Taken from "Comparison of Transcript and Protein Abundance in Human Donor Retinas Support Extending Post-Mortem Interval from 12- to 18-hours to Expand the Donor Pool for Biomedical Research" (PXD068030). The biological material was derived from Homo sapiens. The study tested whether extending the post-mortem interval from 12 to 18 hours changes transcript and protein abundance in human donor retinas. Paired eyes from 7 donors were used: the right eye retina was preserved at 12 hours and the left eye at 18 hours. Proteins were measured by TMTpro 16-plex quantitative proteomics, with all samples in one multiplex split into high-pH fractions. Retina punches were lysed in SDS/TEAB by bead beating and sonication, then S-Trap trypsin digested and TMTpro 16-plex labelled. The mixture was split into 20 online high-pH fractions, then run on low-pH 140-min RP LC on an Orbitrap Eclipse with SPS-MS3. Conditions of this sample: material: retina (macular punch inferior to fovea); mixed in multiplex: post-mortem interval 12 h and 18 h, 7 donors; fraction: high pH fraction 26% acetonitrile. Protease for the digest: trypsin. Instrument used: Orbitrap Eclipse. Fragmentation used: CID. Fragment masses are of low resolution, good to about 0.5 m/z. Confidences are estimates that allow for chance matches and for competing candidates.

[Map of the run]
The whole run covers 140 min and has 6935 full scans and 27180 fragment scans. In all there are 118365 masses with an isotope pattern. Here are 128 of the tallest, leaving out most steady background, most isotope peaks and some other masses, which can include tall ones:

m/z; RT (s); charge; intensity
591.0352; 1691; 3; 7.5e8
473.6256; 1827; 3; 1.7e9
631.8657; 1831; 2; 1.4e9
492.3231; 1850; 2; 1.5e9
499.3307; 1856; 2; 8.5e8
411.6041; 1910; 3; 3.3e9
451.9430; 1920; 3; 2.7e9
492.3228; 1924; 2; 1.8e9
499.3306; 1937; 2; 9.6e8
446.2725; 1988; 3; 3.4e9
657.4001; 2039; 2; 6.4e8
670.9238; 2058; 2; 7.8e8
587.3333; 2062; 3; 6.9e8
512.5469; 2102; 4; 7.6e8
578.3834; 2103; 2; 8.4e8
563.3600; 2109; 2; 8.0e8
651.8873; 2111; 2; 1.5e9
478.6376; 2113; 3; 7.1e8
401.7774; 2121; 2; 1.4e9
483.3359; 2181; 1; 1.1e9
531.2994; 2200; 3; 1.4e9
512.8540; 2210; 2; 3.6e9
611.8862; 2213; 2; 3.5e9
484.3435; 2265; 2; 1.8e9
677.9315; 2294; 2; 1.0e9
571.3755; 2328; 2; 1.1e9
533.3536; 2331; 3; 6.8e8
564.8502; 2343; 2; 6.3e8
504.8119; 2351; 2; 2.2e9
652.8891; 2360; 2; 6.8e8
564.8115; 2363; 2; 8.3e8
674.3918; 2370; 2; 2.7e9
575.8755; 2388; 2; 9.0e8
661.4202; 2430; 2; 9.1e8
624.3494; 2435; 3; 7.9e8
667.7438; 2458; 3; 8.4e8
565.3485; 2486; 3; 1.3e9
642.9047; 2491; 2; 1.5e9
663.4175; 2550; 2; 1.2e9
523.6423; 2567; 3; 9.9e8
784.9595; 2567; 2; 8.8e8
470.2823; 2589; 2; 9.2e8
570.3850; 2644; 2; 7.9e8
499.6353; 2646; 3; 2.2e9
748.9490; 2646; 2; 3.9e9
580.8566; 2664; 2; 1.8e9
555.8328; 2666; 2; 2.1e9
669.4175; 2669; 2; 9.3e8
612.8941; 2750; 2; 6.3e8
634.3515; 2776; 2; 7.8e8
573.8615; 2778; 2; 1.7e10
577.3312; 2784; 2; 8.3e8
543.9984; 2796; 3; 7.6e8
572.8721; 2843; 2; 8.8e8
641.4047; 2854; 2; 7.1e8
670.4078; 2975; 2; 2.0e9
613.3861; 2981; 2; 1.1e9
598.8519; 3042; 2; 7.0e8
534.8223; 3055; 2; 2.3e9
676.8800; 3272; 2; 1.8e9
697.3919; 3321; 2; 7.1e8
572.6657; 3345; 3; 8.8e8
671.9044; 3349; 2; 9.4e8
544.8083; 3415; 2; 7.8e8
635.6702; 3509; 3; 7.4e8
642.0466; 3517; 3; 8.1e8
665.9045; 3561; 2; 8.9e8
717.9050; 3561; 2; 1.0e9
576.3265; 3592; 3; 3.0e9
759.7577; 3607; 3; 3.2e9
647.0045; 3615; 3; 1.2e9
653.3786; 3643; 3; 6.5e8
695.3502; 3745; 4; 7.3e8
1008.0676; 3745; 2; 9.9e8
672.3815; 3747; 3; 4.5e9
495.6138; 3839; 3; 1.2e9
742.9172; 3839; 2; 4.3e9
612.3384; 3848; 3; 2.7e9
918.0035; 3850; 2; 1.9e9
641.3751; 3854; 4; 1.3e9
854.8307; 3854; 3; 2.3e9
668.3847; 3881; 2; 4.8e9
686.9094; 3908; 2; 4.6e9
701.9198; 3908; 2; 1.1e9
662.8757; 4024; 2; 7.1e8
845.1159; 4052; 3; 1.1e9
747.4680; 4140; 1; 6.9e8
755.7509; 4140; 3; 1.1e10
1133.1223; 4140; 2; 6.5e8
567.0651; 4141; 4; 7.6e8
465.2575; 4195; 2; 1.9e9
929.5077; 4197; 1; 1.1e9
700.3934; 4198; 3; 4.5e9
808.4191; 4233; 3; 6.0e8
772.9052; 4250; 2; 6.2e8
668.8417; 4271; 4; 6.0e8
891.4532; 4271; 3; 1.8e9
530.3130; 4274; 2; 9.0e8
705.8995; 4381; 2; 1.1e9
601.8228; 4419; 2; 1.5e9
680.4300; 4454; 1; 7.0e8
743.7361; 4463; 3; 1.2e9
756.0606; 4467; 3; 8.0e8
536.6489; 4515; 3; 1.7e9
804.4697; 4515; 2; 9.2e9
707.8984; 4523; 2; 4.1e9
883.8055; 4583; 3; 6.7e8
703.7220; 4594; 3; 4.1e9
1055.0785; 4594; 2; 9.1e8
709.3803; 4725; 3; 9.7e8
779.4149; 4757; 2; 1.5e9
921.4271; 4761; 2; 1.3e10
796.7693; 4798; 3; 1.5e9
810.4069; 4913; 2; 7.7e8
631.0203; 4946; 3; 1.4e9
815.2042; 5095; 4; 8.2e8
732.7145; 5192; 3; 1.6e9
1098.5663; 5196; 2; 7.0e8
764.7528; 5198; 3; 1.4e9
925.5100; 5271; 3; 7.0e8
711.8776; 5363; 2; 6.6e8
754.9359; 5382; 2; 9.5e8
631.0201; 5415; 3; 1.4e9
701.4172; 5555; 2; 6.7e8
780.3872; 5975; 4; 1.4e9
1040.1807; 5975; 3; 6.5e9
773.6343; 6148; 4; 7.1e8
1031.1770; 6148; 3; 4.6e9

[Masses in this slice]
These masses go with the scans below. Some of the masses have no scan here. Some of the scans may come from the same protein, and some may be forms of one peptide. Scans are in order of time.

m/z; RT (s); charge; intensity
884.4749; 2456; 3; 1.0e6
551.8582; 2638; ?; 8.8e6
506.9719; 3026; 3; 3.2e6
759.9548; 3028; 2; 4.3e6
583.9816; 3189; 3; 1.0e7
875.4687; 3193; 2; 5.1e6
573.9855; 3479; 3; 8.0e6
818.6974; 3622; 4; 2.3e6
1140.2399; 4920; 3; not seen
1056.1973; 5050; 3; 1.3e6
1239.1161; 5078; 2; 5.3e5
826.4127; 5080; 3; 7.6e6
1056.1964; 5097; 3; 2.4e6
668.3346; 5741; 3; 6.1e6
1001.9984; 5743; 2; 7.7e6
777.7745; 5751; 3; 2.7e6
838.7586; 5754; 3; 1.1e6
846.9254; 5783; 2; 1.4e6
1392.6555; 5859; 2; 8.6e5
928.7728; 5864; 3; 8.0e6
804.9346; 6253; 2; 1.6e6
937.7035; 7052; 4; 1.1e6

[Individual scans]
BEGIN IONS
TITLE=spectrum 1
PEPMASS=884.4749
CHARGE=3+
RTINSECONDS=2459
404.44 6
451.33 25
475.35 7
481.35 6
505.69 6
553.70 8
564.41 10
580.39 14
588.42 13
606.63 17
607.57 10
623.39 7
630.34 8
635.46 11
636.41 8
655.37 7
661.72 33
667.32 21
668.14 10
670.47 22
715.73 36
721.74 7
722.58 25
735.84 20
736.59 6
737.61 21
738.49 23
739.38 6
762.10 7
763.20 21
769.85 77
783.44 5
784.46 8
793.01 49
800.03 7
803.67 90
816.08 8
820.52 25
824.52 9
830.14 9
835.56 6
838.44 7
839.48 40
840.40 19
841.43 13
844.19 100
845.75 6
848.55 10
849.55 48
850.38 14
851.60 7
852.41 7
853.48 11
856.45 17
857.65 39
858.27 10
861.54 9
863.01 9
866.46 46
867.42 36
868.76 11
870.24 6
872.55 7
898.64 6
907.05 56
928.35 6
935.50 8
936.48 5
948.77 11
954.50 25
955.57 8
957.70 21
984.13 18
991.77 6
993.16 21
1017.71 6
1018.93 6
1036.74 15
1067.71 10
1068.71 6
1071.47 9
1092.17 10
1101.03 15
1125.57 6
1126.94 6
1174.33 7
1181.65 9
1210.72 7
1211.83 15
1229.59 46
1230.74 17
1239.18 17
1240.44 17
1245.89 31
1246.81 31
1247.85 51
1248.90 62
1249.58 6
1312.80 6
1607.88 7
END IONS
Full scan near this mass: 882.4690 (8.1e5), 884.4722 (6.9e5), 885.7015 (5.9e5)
Peaks accounted for:
451.33 → y1
580.39 → y2
606.63 → b6++
667.32 → y3
668.14 → y3 iso1
670.47 → b7++
735.84 → b8++
738.49 → y4
739.38 → y4 iso1
793.01 → b9++
824.52 → b2
839.48 → y5
840.40 → y5 iso1
849.55 → b10++
853.48 → a3
907.05 → b11++
954.50 → y6
955.57 → y6 iso1
957.70 → b12++
984.13 → b13-H2O++
993.16 → b13++
1036.74 → b14++
1067.71 → y7
1068.71 → y7 iso1
1092.17 → b15-H2O++
1101.03 → b15++
1181.65 → y8
1211.83 → b6
1312.80 → y9
Proposed sequence: [TMTpro]-SK[TMTpro]GESNQMNLDTASEK[TMTpro] - 99%

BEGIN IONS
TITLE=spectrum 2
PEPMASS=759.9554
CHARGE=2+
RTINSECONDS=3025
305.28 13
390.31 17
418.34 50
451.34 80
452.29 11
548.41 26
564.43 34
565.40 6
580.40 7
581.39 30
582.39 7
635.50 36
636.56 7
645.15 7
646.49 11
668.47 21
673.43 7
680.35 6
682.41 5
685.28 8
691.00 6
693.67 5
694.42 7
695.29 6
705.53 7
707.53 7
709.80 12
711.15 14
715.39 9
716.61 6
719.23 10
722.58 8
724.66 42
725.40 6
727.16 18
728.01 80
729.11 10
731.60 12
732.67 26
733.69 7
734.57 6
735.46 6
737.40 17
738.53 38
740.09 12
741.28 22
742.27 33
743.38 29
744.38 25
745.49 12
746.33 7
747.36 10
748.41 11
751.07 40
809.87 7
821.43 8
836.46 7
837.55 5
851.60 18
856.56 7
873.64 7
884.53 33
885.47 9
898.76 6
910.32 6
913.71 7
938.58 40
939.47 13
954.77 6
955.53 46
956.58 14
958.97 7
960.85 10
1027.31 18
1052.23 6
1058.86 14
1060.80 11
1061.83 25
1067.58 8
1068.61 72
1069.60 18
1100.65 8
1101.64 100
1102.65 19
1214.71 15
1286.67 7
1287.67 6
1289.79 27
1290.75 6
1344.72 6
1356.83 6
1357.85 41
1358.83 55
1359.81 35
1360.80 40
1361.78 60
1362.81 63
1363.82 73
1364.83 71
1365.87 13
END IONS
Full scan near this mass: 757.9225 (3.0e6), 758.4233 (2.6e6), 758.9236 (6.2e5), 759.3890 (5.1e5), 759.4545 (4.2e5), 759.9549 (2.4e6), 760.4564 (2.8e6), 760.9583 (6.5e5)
Peaks accounted for:
390.31 → a1
418.34 → b1
451.34 → y1
452.29 → y1 iso1
564.43 → y2
565.40 → y2 iso1
581.39 → b2
582.39 → b2 iso1
635.50 → y3
636.56 → y3 iso1
668.47 → b3
737.40 → b4-H2O
751.07 → precursor-H2O++
851.60 → y5
856.56 → a5
884.53 → b5
885.47 → b5 iso1
938.58 → y6
939.47 → y6 iso1
955.53 → b6
956.58 → b6 iso1
1068.61 → b7
1069.60 → b7 iso1
1101.64 → y7
1102.65 → y7 iso1
Proposed sequence: [TMTpro]-IYSSEAIK[TMTpro] - 99%

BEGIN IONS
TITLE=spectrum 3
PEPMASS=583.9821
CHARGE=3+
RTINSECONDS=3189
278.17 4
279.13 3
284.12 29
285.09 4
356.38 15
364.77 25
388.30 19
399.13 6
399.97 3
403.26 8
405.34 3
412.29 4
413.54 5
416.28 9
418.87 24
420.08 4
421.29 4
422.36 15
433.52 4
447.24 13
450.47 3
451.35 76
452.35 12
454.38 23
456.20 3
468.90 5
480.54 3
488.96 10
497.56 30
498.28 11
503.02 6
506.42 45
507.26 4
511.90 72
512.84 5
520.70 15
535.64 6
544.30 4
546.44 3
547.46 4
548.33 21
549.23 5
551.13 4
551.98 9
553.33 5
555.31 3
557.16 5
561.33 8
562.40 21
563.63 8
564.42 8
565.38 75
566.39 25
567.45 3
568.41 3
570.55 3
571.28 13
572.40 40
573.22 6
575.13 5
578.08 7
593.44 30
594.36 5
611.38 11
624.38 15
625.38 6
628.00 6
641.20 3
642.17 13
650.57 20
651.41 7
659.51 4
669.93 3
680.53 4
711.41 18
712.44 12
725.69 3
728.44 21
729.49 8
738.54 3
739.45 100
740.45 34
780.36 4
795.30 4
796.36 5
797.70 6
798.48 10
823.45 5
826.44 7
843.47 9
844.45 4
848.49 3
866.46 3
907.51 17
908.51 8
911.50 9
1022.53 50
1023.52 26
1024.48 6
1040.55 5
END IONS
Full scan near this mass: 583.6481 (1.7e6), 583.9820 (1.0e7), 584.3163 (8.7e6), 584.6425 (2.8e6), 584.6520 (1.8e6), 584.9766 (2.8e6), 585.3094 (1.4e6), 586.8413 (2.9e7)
Peaks accounted for:
364.77 → y3++
418.87 → b5++
422.36 → y4++
451.35 → y1
452.35 → y1 iso1
454.38 → b6++
506.42 → y6++
511.90 → b7++
548.33 → y2-NH3
549.23 → y2-NH3 iso1
553.33 → b2
565.38 → y2
566.39 → y2 iso1
593.44 → b8++
624.38 → b3
625.38 → b3 iso1
650.57 → b9++
711.41 → y3-NH3 or a4
728.44 → y3
729.49 → y3 iso1
739.45 → b4
740.45 → b4 iso1
826.44 → y4-NH3
843.47 → y4
844.45 → y4 iso1
907.51 → b6
908.51 → b6 iso1
1022.53 → b7
1023.52 → b7 iso1
Proposed sequence: [TMTpro]-TFADPADYNK[TMTpro] - 99%

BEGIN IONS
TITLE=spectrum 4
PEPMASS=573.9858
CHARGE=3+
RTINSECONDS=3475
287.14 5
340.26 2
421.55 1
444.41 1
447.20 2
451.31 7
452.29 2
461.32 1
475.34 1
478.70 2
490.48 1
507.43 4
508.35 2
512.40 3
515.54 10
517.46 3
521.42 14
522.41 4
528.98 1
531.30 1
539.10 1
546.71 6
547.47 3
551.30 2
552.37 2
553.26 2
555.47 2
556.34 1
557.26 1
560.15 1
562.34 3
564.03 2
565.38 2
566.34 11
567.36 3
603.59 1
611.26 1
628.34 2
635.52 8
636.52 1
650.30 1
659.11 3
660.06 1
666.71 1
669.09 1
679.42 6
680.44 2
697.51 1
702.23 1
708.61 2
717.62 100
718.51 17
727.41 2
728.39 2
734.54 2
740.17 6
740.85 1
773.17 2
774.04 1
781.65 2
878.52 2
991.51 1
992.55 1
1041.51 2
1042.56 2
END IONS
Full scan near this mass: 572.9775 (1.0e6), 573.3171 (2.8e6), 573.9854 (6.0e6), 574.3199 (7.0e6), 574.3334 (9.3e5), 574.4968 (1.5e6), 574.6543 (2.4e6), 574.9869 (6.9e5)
Peaks accounted for:
287.14 → b3
451.31 → y1
452.29 → y1 iso1
512.40 → b9-H2O++
515.54 → y10-H2O+++
521.42 → b9++
546.71 → y6++
566.34 → y2
567.36 → y2 iso1
628.34 → b6
635.52 → b11++
679.42 → y3
680.44 → y3 iso1
717.62 → y9++
Proposed sequence: TGQPMIHIYLDK[TMTpro] - 99%

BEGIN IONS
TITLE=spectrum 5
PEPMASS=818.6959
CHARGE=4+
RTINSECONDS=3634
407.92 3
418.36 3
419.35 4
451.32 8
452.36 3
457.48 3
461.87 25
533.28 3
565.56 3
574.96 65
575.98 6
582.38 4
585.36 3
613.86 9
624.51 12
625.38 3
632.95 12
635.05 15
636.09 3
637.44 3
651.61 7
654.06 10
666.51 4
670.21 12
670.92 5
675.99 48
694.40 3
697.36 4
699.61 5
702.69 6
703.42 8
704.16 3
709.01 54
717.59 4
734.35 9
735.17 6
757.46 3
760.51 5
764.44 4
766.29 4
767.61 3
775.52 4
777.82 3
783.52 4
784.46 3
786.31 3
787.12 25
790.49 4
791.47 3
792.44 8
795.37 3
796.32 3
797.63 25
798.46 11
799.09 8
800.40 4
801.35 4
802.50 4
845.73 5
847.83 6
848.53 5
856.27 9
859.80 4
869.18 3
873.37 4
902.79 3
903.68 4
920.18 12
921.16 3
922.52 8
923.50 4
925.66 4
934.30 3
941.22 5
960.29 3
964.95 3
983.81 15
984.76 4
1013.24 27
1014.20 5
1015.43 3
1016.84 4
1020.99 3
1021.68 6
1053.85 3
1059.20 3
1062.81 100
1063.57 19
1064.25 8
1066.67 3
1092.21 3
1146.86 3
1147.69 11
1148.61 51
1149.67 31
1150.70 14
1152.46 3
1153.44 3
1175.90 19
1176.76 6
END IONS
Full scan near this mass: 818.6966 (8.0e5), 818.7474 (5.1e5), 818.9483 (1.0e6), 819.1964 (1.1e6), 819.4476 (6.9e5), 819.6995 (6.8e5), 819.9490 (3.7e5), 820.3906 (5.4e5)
Peaks accounted for:
451.32 → y1
452.36 → y1 iso1
461.87 → y5++
574.96 → y7++
582.38 → y2
624.51 → y8++
635.05 → b9++
697.36 → y3
734.35 → b11++
856.27 → b13++
920.18 → b14++
922.52 → y5
923.50 → y5 iso1
1013.24 → b16++
1062.81 → b17++
1148.61 → y7
1149.67 → y7 iso1
1175.90 → b19++
Proposed sequence: [TMTpro]-VLRPQVTAVAQQN[Deamidated]QGEVPEPQDMK[TMTpro] - 70%; alternatively [TMTpro]-VLRPQVTAVAQQ[Deamidated]NQGEVPEPQDMK[TMTpro] - 10%; alternatively [TMTpro]-VLRPQVTAVAQQNQ[Deamidated]GEVPEPQDMK[TMTpro] - 5%; alternatively [TMTpro]-VLRPQVTAVAQ[Deamidated]QNQGEVPEPQDMK[TMTpro] - 5%
The peaks do not settle the modification site.

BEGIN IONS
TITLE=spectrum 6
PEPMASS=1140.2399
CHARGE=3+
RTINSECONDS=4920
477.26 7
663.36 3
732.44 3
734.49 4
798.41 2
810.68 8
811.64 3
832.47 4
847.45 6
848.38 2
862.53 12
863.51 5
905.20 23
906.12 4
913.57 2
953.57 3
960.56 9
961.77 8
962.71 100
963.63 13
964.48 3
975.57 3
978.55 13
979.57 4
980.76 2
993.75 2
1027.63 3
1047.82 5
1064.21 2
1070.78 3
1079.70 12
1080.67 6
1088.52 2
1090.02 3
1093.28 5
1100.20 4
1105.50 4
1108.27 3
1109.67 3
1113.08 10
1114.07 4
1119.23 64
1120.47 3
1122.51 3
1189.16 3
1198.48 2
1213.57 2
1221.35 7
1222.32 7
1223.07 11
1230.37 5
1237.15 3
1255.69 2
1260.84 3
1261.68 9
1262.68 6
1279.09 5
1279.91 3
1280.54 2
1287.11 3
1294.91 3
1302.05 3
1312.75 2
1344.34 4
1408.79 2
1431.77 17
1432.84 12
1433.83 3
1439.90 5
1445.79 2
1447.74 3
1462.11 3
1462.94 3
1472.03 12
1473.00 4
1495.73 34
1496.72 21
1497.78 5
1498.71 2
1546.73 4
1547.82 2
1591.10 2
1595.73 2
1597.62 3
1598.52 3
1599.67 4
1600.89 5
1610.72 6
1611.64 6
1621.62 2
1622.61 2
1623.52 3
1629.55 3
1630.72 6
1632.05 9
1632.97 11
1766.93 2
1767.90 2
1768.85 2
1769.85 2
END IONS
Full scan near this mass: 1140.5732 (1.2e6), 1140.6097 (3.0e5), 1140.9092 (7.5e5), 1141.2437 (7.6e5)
Peaks accounted for:
477.26 → b2
732.44 → y7
734.49 → b5
847.45 → b6
848.38 → b6 iso1
905.20 → b11++
960.56 → b7
962.71 → b12++ or y23+++
978.55 → y9
979.57 → y9 iso1
1079.70 → y17++
1090.02 → b15++
1261.68 → b9
1262.68 → b9 iso1
1344.34 → b19++
1472.03 → y24++
1495.73 → y14
1496.72 → y14 iso1
1610.72 → y15
1611.64 → y15 iso1
Proposed sequence: [TMTpro]-GDGAELIWDK[TMTpro]DDPSAM[Oxidation]DFVTSAANLR - 99%

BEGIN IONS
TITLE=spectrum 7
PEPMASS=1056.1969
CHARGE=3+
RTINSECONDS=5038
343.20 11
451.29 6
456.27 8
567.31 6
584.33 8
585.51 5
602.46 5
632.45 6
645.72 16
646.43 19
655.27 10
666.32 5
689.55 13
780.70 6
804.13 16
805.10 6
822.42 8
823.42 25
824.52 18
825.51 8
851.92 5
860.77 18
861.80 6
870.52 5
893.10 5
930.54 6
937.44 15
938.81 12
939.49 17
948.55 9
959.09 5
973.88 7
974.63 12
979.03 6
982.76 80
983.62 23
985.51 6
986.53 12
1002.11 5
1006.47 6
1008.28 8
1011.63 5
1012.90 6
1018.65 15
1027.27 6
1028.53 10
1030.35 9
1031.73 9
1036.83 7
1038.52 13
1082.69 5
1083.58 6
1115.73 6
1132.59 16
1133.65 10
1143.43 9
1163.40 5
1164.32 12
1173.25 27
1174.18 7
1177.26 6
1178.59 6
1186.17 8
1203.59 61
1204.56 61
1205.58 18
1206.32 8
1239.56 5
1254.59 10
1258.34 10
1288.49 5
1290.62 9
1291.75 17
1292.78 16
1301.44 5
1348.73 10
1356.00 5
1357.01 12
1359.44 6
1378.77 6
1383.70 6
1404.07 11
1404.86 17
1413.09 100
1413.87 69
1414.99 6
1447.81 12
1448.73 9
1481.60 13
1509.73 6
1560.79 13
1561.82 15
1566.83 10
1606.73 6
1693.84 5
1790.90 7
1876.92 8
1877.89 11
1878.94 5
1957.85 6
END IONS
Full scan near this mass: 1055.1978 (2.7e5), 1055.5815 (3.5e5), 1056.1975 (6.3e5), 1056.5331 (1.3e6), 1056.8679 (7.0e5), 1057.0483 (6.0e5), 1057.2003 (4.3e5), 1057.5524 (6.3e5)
Peaks accounted for:
343.20 → y3
456.27 → y4
567.31 → y5-NH3
584.33 → y5
655.27 → y6
689.55 → y13++
804.13 → y15++
823.42 → y8
860.77 → y16++
870.52 → b5
937.44 → y9
938.81 → b14++
982.76 → y18++
985.51 → b6
1082.69 → y20-H2O++
1115.73 → b17++
1132.59 → b7
1133.65 → b7 iso1
1203.59 → b8
1290.62 → y12
1413.09 → b23++
1447.81 → b10
1448.73 → b10 iso1
1560.79 → b11
1561.82 → b11 iso1
1606.73 → y15
1876.92 → b14
1877.89 → b14 iso1
Proposed sequence: [TMTpro]-SVTDYDFAPFLNN[Deamidated]SPQQNPAAQIPAR - 55%; alternatively [TMTpro]-SVTDYDFAPFLN[Deamidated]NSPQQNPAAQIPAR - 25%; alternatively [TMTpro]-SVTDYDFAPFLNNSPQQ[Deamidated]NPAAQIPAR - 10%
The peaks do not settle the modification site.

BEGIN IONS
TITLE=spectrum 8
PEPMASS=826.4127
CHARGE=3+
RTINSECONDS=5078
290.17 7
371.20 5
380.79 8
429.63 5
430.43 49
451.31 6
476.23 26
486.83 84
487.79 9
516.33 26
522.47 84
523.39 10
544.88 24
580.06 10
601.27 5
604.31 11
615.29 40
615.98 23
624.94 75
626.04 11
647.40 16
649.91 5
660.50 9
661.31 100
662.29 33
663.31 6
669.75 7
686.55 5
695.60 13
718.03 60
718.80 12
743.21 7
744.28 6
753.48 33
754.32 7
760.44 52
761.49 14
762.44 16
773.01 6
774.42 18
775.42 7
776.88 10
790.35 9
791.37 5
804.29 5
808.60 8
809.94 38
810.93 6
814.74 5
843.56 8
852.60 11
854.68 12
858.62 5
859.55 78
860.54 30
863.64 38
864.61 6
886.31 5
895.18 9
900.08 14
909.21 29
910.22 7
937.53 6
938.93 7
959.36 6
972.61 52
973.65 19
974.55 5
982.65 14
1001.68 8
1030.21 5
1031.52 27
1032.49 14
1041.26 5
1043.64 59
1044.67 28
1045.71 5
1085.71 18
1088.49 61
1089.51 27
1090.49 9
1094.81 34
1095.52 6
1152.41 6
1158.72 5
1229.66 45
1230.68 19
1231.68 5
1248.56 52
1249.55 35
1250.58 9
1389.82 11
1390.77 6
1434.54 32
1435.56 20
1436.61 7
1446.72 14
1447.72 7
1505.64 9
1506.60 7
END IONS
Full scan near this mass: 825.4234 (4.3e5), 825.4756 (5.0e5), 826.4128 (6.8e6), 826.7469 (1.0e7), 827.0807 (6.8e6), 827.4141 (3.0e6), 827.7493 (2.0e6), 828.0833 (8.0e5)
Peaks accounted for:
290.17 → y2
430.43 → b6++
476.23 → y3
486.83 → b7++
516.33 → y8++ or b2-NH3
522.47 → b8++
544.88 → y9++
580.06 → b9++
604.31 → y4
615.29 → b10++
624.94 → y10++
647.40 → b4
660.50 → y11++
661.31 → y5
662.29 → y5 iso1
686.55 → b11-H2O++
695.60 → b11++
718.03 → y12++
753.48 → y13++
760.44 → b5
761.49 → b5 iso1
774.42 → y6
775.42 → y6 iso1
809.94 → y14++
843.56 → b14-H2O++
852.60 → b14++
859.55 → b6 or y15++
900.08 → b15-H2O++
909.21 → b15++
937.53 → b16++
972.61 → b7
973.65 → b7 iso1
1001.68 → b17++
1031.52 → y8
1032.49 → y8 iso1
1043.64 → b8
1044.67 → b8 iso1
1085.71 → b18-H2O++
1088.49 → y9
1089.51 → y9 iso1
1094.81 → b18++
1158.72 → b9
1229.66 → b10
1230.68 → b10 iso1
1248.56 → y10
1249.55 → y10 iso1
1389.82 → b11
1390.77 → b11 iso1
1434.54 → y12
1435.56 → y12 iso1
1446.72 → b12
1447.72 → b12 iso1
1505.64 → y13
1506.60 → y13 iso1
Proposed sequence: [TMTpro]-DLGGIVLAN[Deamidated]AC[Carbamidomethyl]GPC[Carbamidomethyl]IGQWDR - 98%

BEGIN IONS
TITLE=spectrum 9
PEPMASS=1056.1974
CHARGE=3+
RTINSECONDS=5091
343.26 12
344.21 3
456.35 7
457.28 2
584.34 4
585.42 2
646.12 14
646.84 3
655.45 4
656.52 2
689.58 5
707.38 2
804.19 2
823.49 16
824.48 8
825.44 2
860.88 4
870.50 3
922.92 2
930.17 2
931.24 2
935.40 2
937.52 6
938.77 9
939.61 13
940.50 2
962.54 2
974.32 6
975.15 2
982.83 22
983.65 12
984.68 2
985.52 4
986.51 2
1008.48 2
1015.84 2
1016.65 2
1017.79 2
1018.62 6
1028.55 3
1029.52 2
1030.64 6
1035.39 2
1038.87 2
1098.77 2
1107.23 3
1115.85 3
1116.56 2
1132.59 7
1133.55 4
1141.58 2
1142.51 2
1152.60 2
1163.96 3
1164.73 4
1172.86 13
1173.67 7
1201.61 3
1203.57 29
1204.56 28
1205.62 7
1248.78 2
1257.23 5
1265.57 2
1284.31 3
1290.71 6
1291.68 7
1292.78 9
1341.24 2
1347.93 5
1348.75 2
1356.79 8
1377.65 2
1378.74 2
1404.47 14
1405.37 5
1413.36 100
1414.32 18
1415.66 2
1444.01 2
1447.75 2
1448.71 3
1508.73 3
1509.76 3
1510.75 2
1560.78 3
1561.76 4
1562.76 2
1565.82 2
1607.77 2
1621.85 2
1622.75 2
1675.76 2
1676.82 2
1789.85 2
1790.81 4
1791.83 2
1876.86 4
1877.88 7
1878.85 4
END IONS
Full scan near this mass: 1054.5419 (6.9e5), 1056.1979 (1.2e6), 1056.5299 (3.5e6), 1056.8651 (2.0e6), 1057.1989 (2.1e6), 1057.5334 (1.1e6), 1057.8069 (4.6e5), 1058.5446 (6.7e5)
Peaks accounted for:
343.26 → y3
456.35 → y4
457.28 → y4 iso1
584.34 → y5
585.42 → y5 iso1
646.12 → y12++
655.45 → y6
656.52 → y6 iso1
707.38 → b4
823.49 → y8
824.48 → y8 iso1
870.50 → b5
937.52 → y9
938.77 → b14++
982.83 → y18++
985.52 → b6
986.51 → b6 iso1
1132.59 → b7
1133.55 → b7 iso1
1172.86 → b18++
1203.57 → b8
1290.71 → y12
1447.75 → b10
1560.78 → b11
1789.85 → b13
1876.86 → b14
Proposed sequence: [TMTpro]-SVTDYDFAPFLN[Deamidated]NSPQQNPAAQIPAR - 70%; alternatively [TMTpro]-SVTDYDFAPFLNN[Deamidated]SPQQNPAAQIPAR - 25%
The peaks do not settle the modification site.

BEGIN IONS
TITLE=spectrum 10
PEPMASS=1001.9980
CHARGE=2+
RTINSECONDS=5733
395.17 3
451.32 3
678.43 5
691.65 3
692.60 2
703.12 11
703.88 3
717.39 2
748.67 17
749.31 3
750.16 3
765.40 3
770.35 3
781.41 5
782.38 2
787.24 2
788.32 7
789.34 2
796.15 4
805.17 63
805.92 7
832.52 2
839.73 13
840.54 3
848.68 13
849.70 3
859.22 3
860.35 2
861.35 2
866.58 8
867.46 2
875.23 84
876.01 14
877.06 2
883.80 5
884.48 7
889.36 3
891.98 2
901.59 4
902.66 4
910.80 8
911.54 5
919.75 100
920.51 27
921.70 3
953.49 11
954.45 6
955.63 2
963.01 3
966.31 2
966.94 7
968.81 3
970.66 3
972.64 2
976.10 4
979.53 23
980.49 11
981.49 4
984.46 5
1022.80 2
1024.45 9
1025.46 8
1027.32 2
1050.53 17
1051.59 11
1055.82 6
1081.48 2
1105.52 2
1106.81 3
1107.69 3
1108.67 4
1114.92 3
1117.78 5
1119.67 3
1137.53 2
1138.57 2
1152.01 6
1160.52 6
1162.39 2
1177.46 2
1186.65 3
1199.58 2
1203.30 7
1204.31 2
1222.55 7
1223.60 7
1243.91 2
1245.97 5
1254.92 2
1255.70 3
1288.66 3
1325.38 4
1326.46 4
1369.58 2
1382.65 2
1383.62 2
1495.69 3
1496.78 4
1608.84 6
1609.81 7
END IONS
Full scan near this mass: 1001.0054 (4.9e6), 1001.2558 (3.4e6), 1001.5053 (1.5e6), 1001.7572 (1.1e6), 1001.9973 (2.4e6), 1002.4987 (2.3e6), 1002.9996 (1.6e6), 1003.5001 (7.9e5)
Peaks accounted for:
395.17 → y4
678.43 → b3
765.40 → b4
781.41 → y7
782.38 → y7 iso1
866.58 → b5
867.46 → b5 iso1
953.49 → y9
954.45 → y9 iso1
979.53 → b6
980.49 → b6 iso1
1024.45 → y10
1050.53 → b7
1051.59 → b7 iso1
1107.69 → b8
1137.53 → y11
1222.55 → b9
1223.60 → b9 iso1
1382.65 → b10
1383.62 → b10 iso1
1495.69 → b11
1496.78 → b11 iso1
1608.84 → b12
1609.81 → b12 iso1
Proposed sequence: [TMTpro]-NQMSTIAGDC[Carbamidomethyl]LLSAAF - 99%

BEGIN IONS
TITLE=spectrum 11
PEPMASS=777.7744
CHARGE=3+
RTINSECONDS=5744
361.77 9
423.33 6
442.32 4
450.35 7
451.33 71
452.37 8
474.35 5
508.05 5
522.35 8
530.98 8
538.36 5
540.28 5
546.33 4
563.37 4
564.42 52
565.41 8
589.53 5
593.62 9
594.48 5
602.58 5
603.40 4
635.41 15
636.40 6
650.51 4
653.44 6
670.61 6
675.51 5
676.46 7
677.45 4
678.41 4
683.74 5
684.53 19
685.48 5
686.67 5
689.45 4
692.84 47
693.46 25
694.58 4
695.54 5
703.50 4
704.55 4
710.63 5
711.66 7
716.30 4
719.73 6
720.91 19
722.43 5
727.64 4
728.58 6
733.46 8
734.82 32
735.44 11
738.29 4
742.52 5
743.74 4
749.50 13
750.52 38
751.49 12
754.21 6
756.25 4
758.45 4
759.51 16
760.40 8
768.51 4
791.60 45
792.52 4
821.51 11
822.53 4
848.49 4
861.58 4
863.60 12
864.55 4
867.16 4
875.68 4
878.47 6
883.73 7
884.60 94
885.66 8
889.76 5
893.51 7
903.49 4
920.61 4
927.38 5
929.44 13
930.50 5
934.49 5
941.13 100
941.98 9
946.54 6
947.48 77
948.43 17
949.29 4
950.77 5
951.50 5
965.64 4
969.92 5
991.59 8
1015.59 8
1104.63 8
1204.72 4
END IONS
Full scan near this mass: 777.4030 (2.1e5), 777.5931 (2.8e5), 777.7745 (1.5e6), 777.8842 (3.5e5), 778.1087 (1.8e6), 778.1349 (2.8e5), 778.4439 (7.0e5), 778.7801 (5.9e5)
Peaks accounted for:
451.33 → y1
452.37 → y1 iso1
564.42 → y2
565.41 → y2 iso1
635.41 → y8-H2O++
692.84 → y9++
734.82 → b11++
742.52 → y10++
750.52 → y3
751.49 → y3 iso1
791.60 → b12++
848.49 → b5
863.60 → y4
864.55 → y4 iso1
884.60 → b13++
929.44 → b6-H2O
930.50 → b6-H2O iso1
941.13 → b14++
947.48 → b6
948.43 → b6 iso1
Proposed sequence: [TMTpro]-EDPDSVPPIDVLWIK[TMTpro] - 99%

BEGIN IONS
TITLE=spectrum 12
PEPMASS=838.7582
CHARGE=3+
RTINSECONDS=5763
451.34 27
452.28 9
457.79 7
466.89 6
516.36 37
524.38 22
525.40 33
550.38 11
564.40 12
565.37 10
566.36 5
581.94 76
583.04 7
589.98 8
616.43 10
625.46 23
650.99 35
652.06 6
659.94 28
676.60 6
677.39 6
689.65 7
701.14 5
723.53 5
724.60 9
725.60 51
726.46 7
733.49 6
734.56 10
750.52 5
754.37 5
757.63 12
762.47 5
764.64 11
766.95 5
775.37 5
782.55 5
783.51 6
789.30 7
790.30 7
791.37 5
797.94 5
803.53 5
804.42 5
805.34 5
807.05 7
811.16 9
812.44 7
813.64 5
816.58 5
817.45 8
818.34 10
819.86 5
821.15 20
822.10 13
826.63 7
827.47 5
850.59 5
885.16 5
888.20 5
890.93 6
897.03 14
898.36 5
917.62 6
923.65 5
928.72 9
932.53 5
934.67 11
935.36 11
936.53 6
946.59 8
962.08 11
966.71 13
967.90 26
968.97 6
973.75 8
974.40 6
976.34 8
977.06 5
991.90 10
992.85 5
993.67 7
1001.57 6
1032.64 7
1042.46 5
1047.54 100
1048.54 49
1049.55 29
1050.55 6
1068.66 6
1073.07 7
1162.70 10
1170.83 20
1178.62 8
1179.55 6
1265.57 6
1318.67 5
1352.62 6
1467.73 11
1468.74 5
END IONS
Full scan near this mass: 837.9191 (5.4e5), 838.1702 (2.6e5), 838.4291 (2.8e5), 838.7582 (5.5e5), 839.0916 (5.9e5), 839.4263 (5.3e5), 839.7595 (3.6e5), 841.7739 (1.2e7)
Peaks accounted for:
524.38 → y8++
525.40 → b8++
564.40 → y4
581.94 → b9++
616.43 → b10-H2O++
625.46 → b10++
659.94 → b11-H2O++
724.60 → y12-H2O++
725.60 → b12-H2O++
733.49 → y12++
734.56 → b12++
762.47 → b5
934.67 → y16++
1047.54 → y8
1048.54 → y8 iso1
1162.70 → b9
1170.83 → b19++
1178.62 → y9
1179.55 → y9 iso1
1265.57 → y10
1352.62 → y11
1467.73 → b12
1468.74 → b12 iso1
Proposed sequence: [TMTpro]-DGVADSTVISSMPC[Carbamidomethyl]LLM[Oxidation]ELR - 99%

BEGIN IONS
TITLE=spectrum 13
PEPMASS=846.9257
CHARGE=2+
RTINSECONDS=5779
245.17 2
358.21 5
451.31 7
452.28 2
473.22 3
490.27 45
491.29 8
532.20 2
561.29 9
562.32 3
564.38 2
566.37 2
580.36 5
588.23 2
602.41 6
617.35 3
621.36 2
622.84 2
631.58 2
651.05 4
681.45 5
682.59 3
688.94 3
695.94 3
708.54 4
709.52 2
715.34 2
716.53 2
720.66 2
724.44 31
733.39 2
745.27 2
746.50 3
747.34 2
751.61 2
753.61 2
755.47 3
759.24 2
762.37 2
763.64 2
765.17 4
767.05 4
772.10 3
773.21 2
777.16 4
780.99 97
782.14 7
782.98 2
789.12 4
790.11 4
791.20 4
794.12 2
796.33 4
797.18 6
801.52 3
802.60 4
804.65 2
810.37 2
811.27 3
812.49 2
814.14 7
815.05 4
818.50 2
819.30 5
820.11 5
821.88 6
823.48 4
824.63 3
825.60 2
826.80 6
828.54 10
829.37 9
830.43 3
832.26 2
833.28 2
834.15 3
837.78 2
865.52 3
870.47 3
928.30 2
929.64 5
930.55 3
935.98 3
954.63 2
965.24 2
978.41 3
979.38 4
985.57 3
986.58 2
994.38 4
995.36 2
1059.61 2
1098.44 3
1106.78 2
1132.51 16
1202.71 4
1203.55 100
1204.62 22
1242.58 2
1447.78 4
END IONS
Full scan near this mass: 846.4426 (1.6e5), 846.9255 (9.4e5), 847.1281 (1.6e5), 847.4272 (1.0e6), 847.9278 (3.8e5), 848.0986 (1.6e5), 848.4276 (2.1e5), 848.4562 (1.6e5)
Peaks accounted for:
490.27 → y4
561.29 → y5
562.32 → y5 iso1
564.38 → a3
870.47 → b5
985.57 → b6
1132.51 → b7
1203.55 → b8
1204.62 → b8 iso1
1447.78 → b10
Proposed sequence: [TMTpro]-SVTDYDFAPFLN - 99%

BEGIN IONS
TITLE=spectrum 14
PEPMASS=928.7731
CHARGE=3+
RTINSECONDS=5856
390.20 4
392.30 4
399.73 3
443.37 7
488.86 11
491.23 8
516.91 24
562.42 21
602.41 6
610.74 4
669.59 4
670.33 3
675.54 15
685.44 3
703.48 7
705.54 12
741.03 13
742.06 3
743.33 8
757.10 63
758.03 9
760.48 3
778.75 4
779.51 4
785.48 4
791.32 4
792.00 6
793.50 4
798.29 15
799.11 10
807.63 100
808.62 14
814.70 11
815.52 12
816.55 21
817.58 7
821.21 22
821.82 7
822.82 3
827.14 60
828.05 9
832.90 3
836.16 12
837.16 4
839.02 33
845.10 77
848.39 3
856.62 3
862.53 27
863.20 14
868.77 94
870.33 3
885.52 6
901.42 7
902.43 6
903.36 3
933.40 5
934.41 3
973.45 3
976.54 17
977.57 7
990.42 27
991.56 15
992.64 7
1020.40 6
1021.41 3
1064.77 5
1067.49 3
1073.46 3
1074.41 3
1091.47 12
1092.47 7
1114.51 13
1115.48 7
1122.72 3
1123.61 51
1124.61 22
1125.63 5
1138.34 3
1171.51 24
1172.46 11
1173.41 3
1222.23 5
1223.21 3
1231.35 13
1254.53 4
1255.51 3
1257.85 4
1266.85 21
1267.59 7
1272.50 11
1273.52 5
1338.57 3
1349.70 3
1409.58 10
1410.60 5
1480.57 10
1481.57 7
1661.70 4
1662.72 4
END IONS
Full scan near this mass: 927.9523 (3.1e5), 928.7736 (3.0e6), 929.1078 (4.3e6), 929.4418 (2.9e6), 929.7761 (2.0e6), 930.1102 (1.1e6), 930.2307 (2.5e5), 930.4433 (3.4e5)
Peaks accounted for:
392.30 → b1
488.86 → b6++
562.42 → b7++
602.41 → b3
675.54 → b9++ or a4
685.44 → b4-H2O
703.48 → b4
757.10 → b10++
807.63 → b11++
816.55 → b5
817.58 → b5 iso1
827.14 → b12-H2O++
836.16 → b12++
976.54 → b6
977.57 → b6 iso1
1114.51 → y10
1115.48 → y10 iso1
1123.61 → b7
1124.61 → b7 iso1
1171.51 → y11
1172.46 → y11 iso1
1231.35 → b19++
1254.53 → y12-H2O
1266.85 → b20++
1272.50 → y12
1273.52 → y12 iso1
1349.70 → b9
1661.70 → y15
1662.72 → y15 iso1
Proposed sequence: [TMTpro]-SPLTIC[Carbamidomethyl]FPEYTGPNTYEDAAAY - 90%

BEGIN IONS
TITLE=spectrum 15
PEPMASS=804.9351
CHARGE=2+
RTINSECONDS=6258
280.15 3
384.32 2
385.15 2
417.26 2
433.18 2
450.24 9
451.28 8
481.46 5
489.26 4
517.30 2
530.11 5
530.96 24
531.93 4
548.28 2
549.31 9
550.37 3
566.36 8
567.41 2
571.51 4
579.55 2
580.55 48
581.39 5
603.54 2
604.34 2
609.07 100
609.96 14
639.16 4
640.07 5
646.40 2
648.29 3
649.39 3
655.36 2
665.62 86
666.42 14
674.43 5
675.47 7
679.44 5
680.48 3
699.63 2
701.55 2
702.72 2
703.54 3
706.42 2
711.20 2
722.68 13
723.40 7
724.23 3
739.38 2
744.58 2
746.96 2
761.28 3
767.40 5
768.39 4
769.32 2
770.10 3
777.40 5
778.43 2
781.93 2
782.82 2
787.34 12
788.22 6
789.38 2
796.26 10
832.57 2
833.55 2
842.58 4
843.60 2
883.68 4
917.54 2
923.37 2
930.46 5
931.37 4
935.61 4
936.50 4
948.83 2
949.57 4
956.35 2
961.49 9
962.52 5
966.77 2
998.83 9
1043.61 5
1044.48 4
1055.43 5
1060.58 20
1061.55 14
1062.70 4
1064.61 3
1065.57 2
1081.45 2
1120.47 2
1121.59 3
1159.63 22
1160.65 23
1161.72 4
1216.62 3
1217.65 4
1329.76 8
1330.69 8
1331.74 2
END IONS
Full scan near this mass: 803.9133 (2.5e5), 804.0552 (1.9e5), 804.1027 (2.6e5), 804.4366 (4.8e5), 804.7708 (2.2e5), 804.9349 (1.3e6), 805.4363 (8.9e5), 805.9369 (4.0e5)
Peaks accounted for:
280.15 → y2
433.18 → y4-NH3
450.24 → y4
489.26 → b2
549.31 → y5
550.37 → y5 iso1
648.29 → y6
701.55 → b4
777.40 → y7
778.43 → y7 iso1
796.26 → precursor-H2O++
832.57 → b5
961.49 → b6
962.52 → b6 iso1
1060.58 → b7
1061.55 → b7 iso1
1120.47 → y10
1159.63 → b8
1329.76 → b10
1330.69 → b10 iso1
Proposed sequence: [TMTpro]-ALPDMEVVGLNF - 90%

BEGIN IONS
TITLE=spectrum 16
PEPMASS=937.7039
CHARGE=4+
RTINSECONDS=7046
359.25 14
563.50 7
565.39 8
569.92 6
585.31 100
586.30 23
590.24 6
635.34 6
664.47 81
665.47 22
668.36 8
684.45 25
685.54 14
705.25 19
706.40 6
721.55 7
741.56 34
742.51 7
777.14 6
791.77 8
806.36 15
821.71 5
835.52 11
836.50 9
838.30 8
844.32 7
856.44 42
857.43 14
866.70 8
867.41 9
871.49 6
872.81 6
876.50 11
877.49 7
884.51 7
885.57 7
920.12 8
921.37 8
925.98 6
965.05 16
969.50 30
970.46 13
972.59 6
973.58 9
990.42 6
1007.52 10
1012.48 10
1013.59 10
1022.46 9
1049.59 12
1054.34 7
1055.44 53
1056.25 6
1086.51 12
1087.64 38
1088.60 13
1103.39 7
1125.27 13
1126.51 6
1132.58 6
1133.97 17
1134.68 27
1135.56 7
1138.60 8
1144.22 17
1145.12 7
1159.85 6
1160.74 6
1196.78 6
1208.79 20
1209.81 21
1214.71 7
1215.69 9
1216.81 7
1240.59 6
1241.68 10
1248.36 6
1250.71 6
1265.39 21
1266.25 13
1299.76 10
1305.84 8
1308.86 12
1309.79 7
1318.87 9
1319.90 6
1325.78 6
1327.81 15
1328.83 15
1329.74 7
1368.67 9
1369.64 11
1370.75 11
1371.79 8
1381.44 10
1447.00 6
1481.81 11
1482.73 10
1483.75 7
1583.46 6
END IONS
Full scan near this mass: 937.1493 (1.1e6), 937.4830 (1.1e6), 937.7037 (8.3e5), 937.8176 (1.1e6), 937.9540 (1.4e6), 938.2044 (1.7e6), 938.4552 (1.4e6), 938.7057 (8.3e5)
Peaks accounted for:
359.25 → y3
565.39 → b2
585.31 → y5
586.30 → y5 iso1
664.47 → b3
665.47 → b3 iso1
684.45 → y6
685.54 → y6 iso1
741.56 → y7
742.51 → y7 iso1
856.44 → y8
857.43 → y8 iso1
876.50 → b5
877.49 → b5 iso1
969.50 → y9
970.46 → y9 iso1
1007.52 → b6
1087.64 → b15++
1132.58 → y10
1133.97 → y19++
1138.60 → b7
1144.22 → b16++
1208.79 → b17++
1248.36 → y21++
1265.39 → b18++
1299.76 → b19-H2O++
1305.84 → y22++
1308.86 → b19++
1368.67 → b9
1481.81 → b10
1482.73 → b10 iso1
Proposed sequence: [TMTpro]-FLVPDMMDDIC[Carbamidomethyl]QEQFLELSYLN[Deamidated]GVPEPSR - 80%

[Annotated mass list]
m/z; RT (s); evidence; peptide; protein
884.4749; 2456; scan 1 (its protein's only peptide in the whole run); [TMTpro]-SK[TMTpro]GESNQMNLDTASEK[TMTpro]; RNF2 (rests on one peptide)
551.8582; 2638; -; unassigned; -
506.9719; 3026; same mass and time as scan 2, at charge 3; [TMTpro]-IYSSEAIK[TMTpro]; MYO6
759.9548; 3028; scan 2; [TMTpro]-IYSSEAIK[TMTpro]; MYO6
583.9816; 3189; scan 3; [TMTpro]-TFADPADYNK[TMTpro]; ACO2
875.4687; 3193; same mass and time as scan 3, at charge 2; [TMTpro]-TFADPADYNK[TMTpro]; ACO2
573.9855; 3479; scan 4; TGQPMIHIYLDK[TMTpro]; EWSR1
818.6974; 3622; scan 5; [TMTpro]-VLRPQVTAVAQQN[Deamidated]QGEVPEPQDMK[TMTpro] (site uncertain); DYNC1H1
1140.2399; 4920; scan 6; [TMTpro]-GDGAELIWDK[TMTpro]DDPSAM[Oxidation]DFVTSAANLR; UBA2
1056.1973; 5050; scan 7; [TMTpro]-SVTDYDFAPFLNN[Deamidated]SPQQNPAAQIPAR (site uncertain); MYO6
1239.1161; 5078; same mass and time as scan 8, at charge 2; [TMTpro]-DLGGIVLAN[Deamidated]AC[Carbamidomethyl]GPC[Carbamidomethyl]IGQWDR; ACO2
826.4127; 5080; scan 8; [TMTpro]-DLGGIVLAN[Deamidated]AC[Carbamidomethyl]GPC[Carbamidomethyl]IGQWDR; ACO2
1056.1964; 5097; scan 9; [TMTpro]-SVTDYDFAPFLN[Deamidated]NSPQQNPAAQIPAR (site uncertain); MYO6
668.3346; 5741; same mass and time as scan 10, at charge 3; [TMTpro]-NQMSTIAGDC[Carbamidomethyl]LLSAAF; DYNC1H1
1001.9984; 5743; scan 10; [TMTpro]-NQMSTIAGDC[Carbamidomethyl]LLSAAF; DYNC1H1
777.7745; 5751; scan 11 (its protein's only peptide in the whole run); [TMTpro]-EDPDSVPPIDVLWIK[TMTpro]; SRXN1 (rests on one peptide)
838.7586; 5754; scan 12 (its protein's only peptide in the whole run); [TMTpro]-DGVADSTVISSMPC[Carbamidomethyl]LLM[Oxidation]ELR; ARK2N (rests on one peptide)
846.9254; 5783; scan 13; [TMTpro]-SVTDYDFAPFLN; MYO6
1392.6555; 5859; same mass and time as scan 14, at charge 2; [TMTpro]-SPLTIC[Carbamidomethyl]FPEYTGPNTYEDAAAY; GNAO1
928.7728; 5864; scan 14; [TMTpro]-SPLTIC[Carbamidomethyl]FPEYTGPNTYEDAAAY; GNAO1
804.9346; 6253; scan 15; [TMTpro]-ALPDMEVVGLNF; DYNC1H1
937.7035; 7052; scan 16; [TMTpro]-FLVPDMMDDIC[Carbamidomethyl]QEQFLELSYLN[Deamidated]GVPEPSR (uncertain); KHDRBS1, if the peptide is right

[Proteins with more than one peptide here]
- Scans 2, 7, 9 and 13: 3 peptides of Unconventional myosin-VI (MYO6, Q9UM54). These scans cover residues 106-113 and 1142-1167 of its 1294 residues.
- Scans 3 and 8: 2 peptides of Aconitate hydratase, mitochondrial (ACO2, Q99798). These scans cover residues 438-457 and 708-717 of its 780 residues.
- Scans 5, 10 and 15: 3 peptides of Cytoplasmic dynein 1 heavy chain 1 (DYNC1H1, Q14204). These scans cover residues 483-506, 2611-2622 and 3498-3513 of its 4646 residues.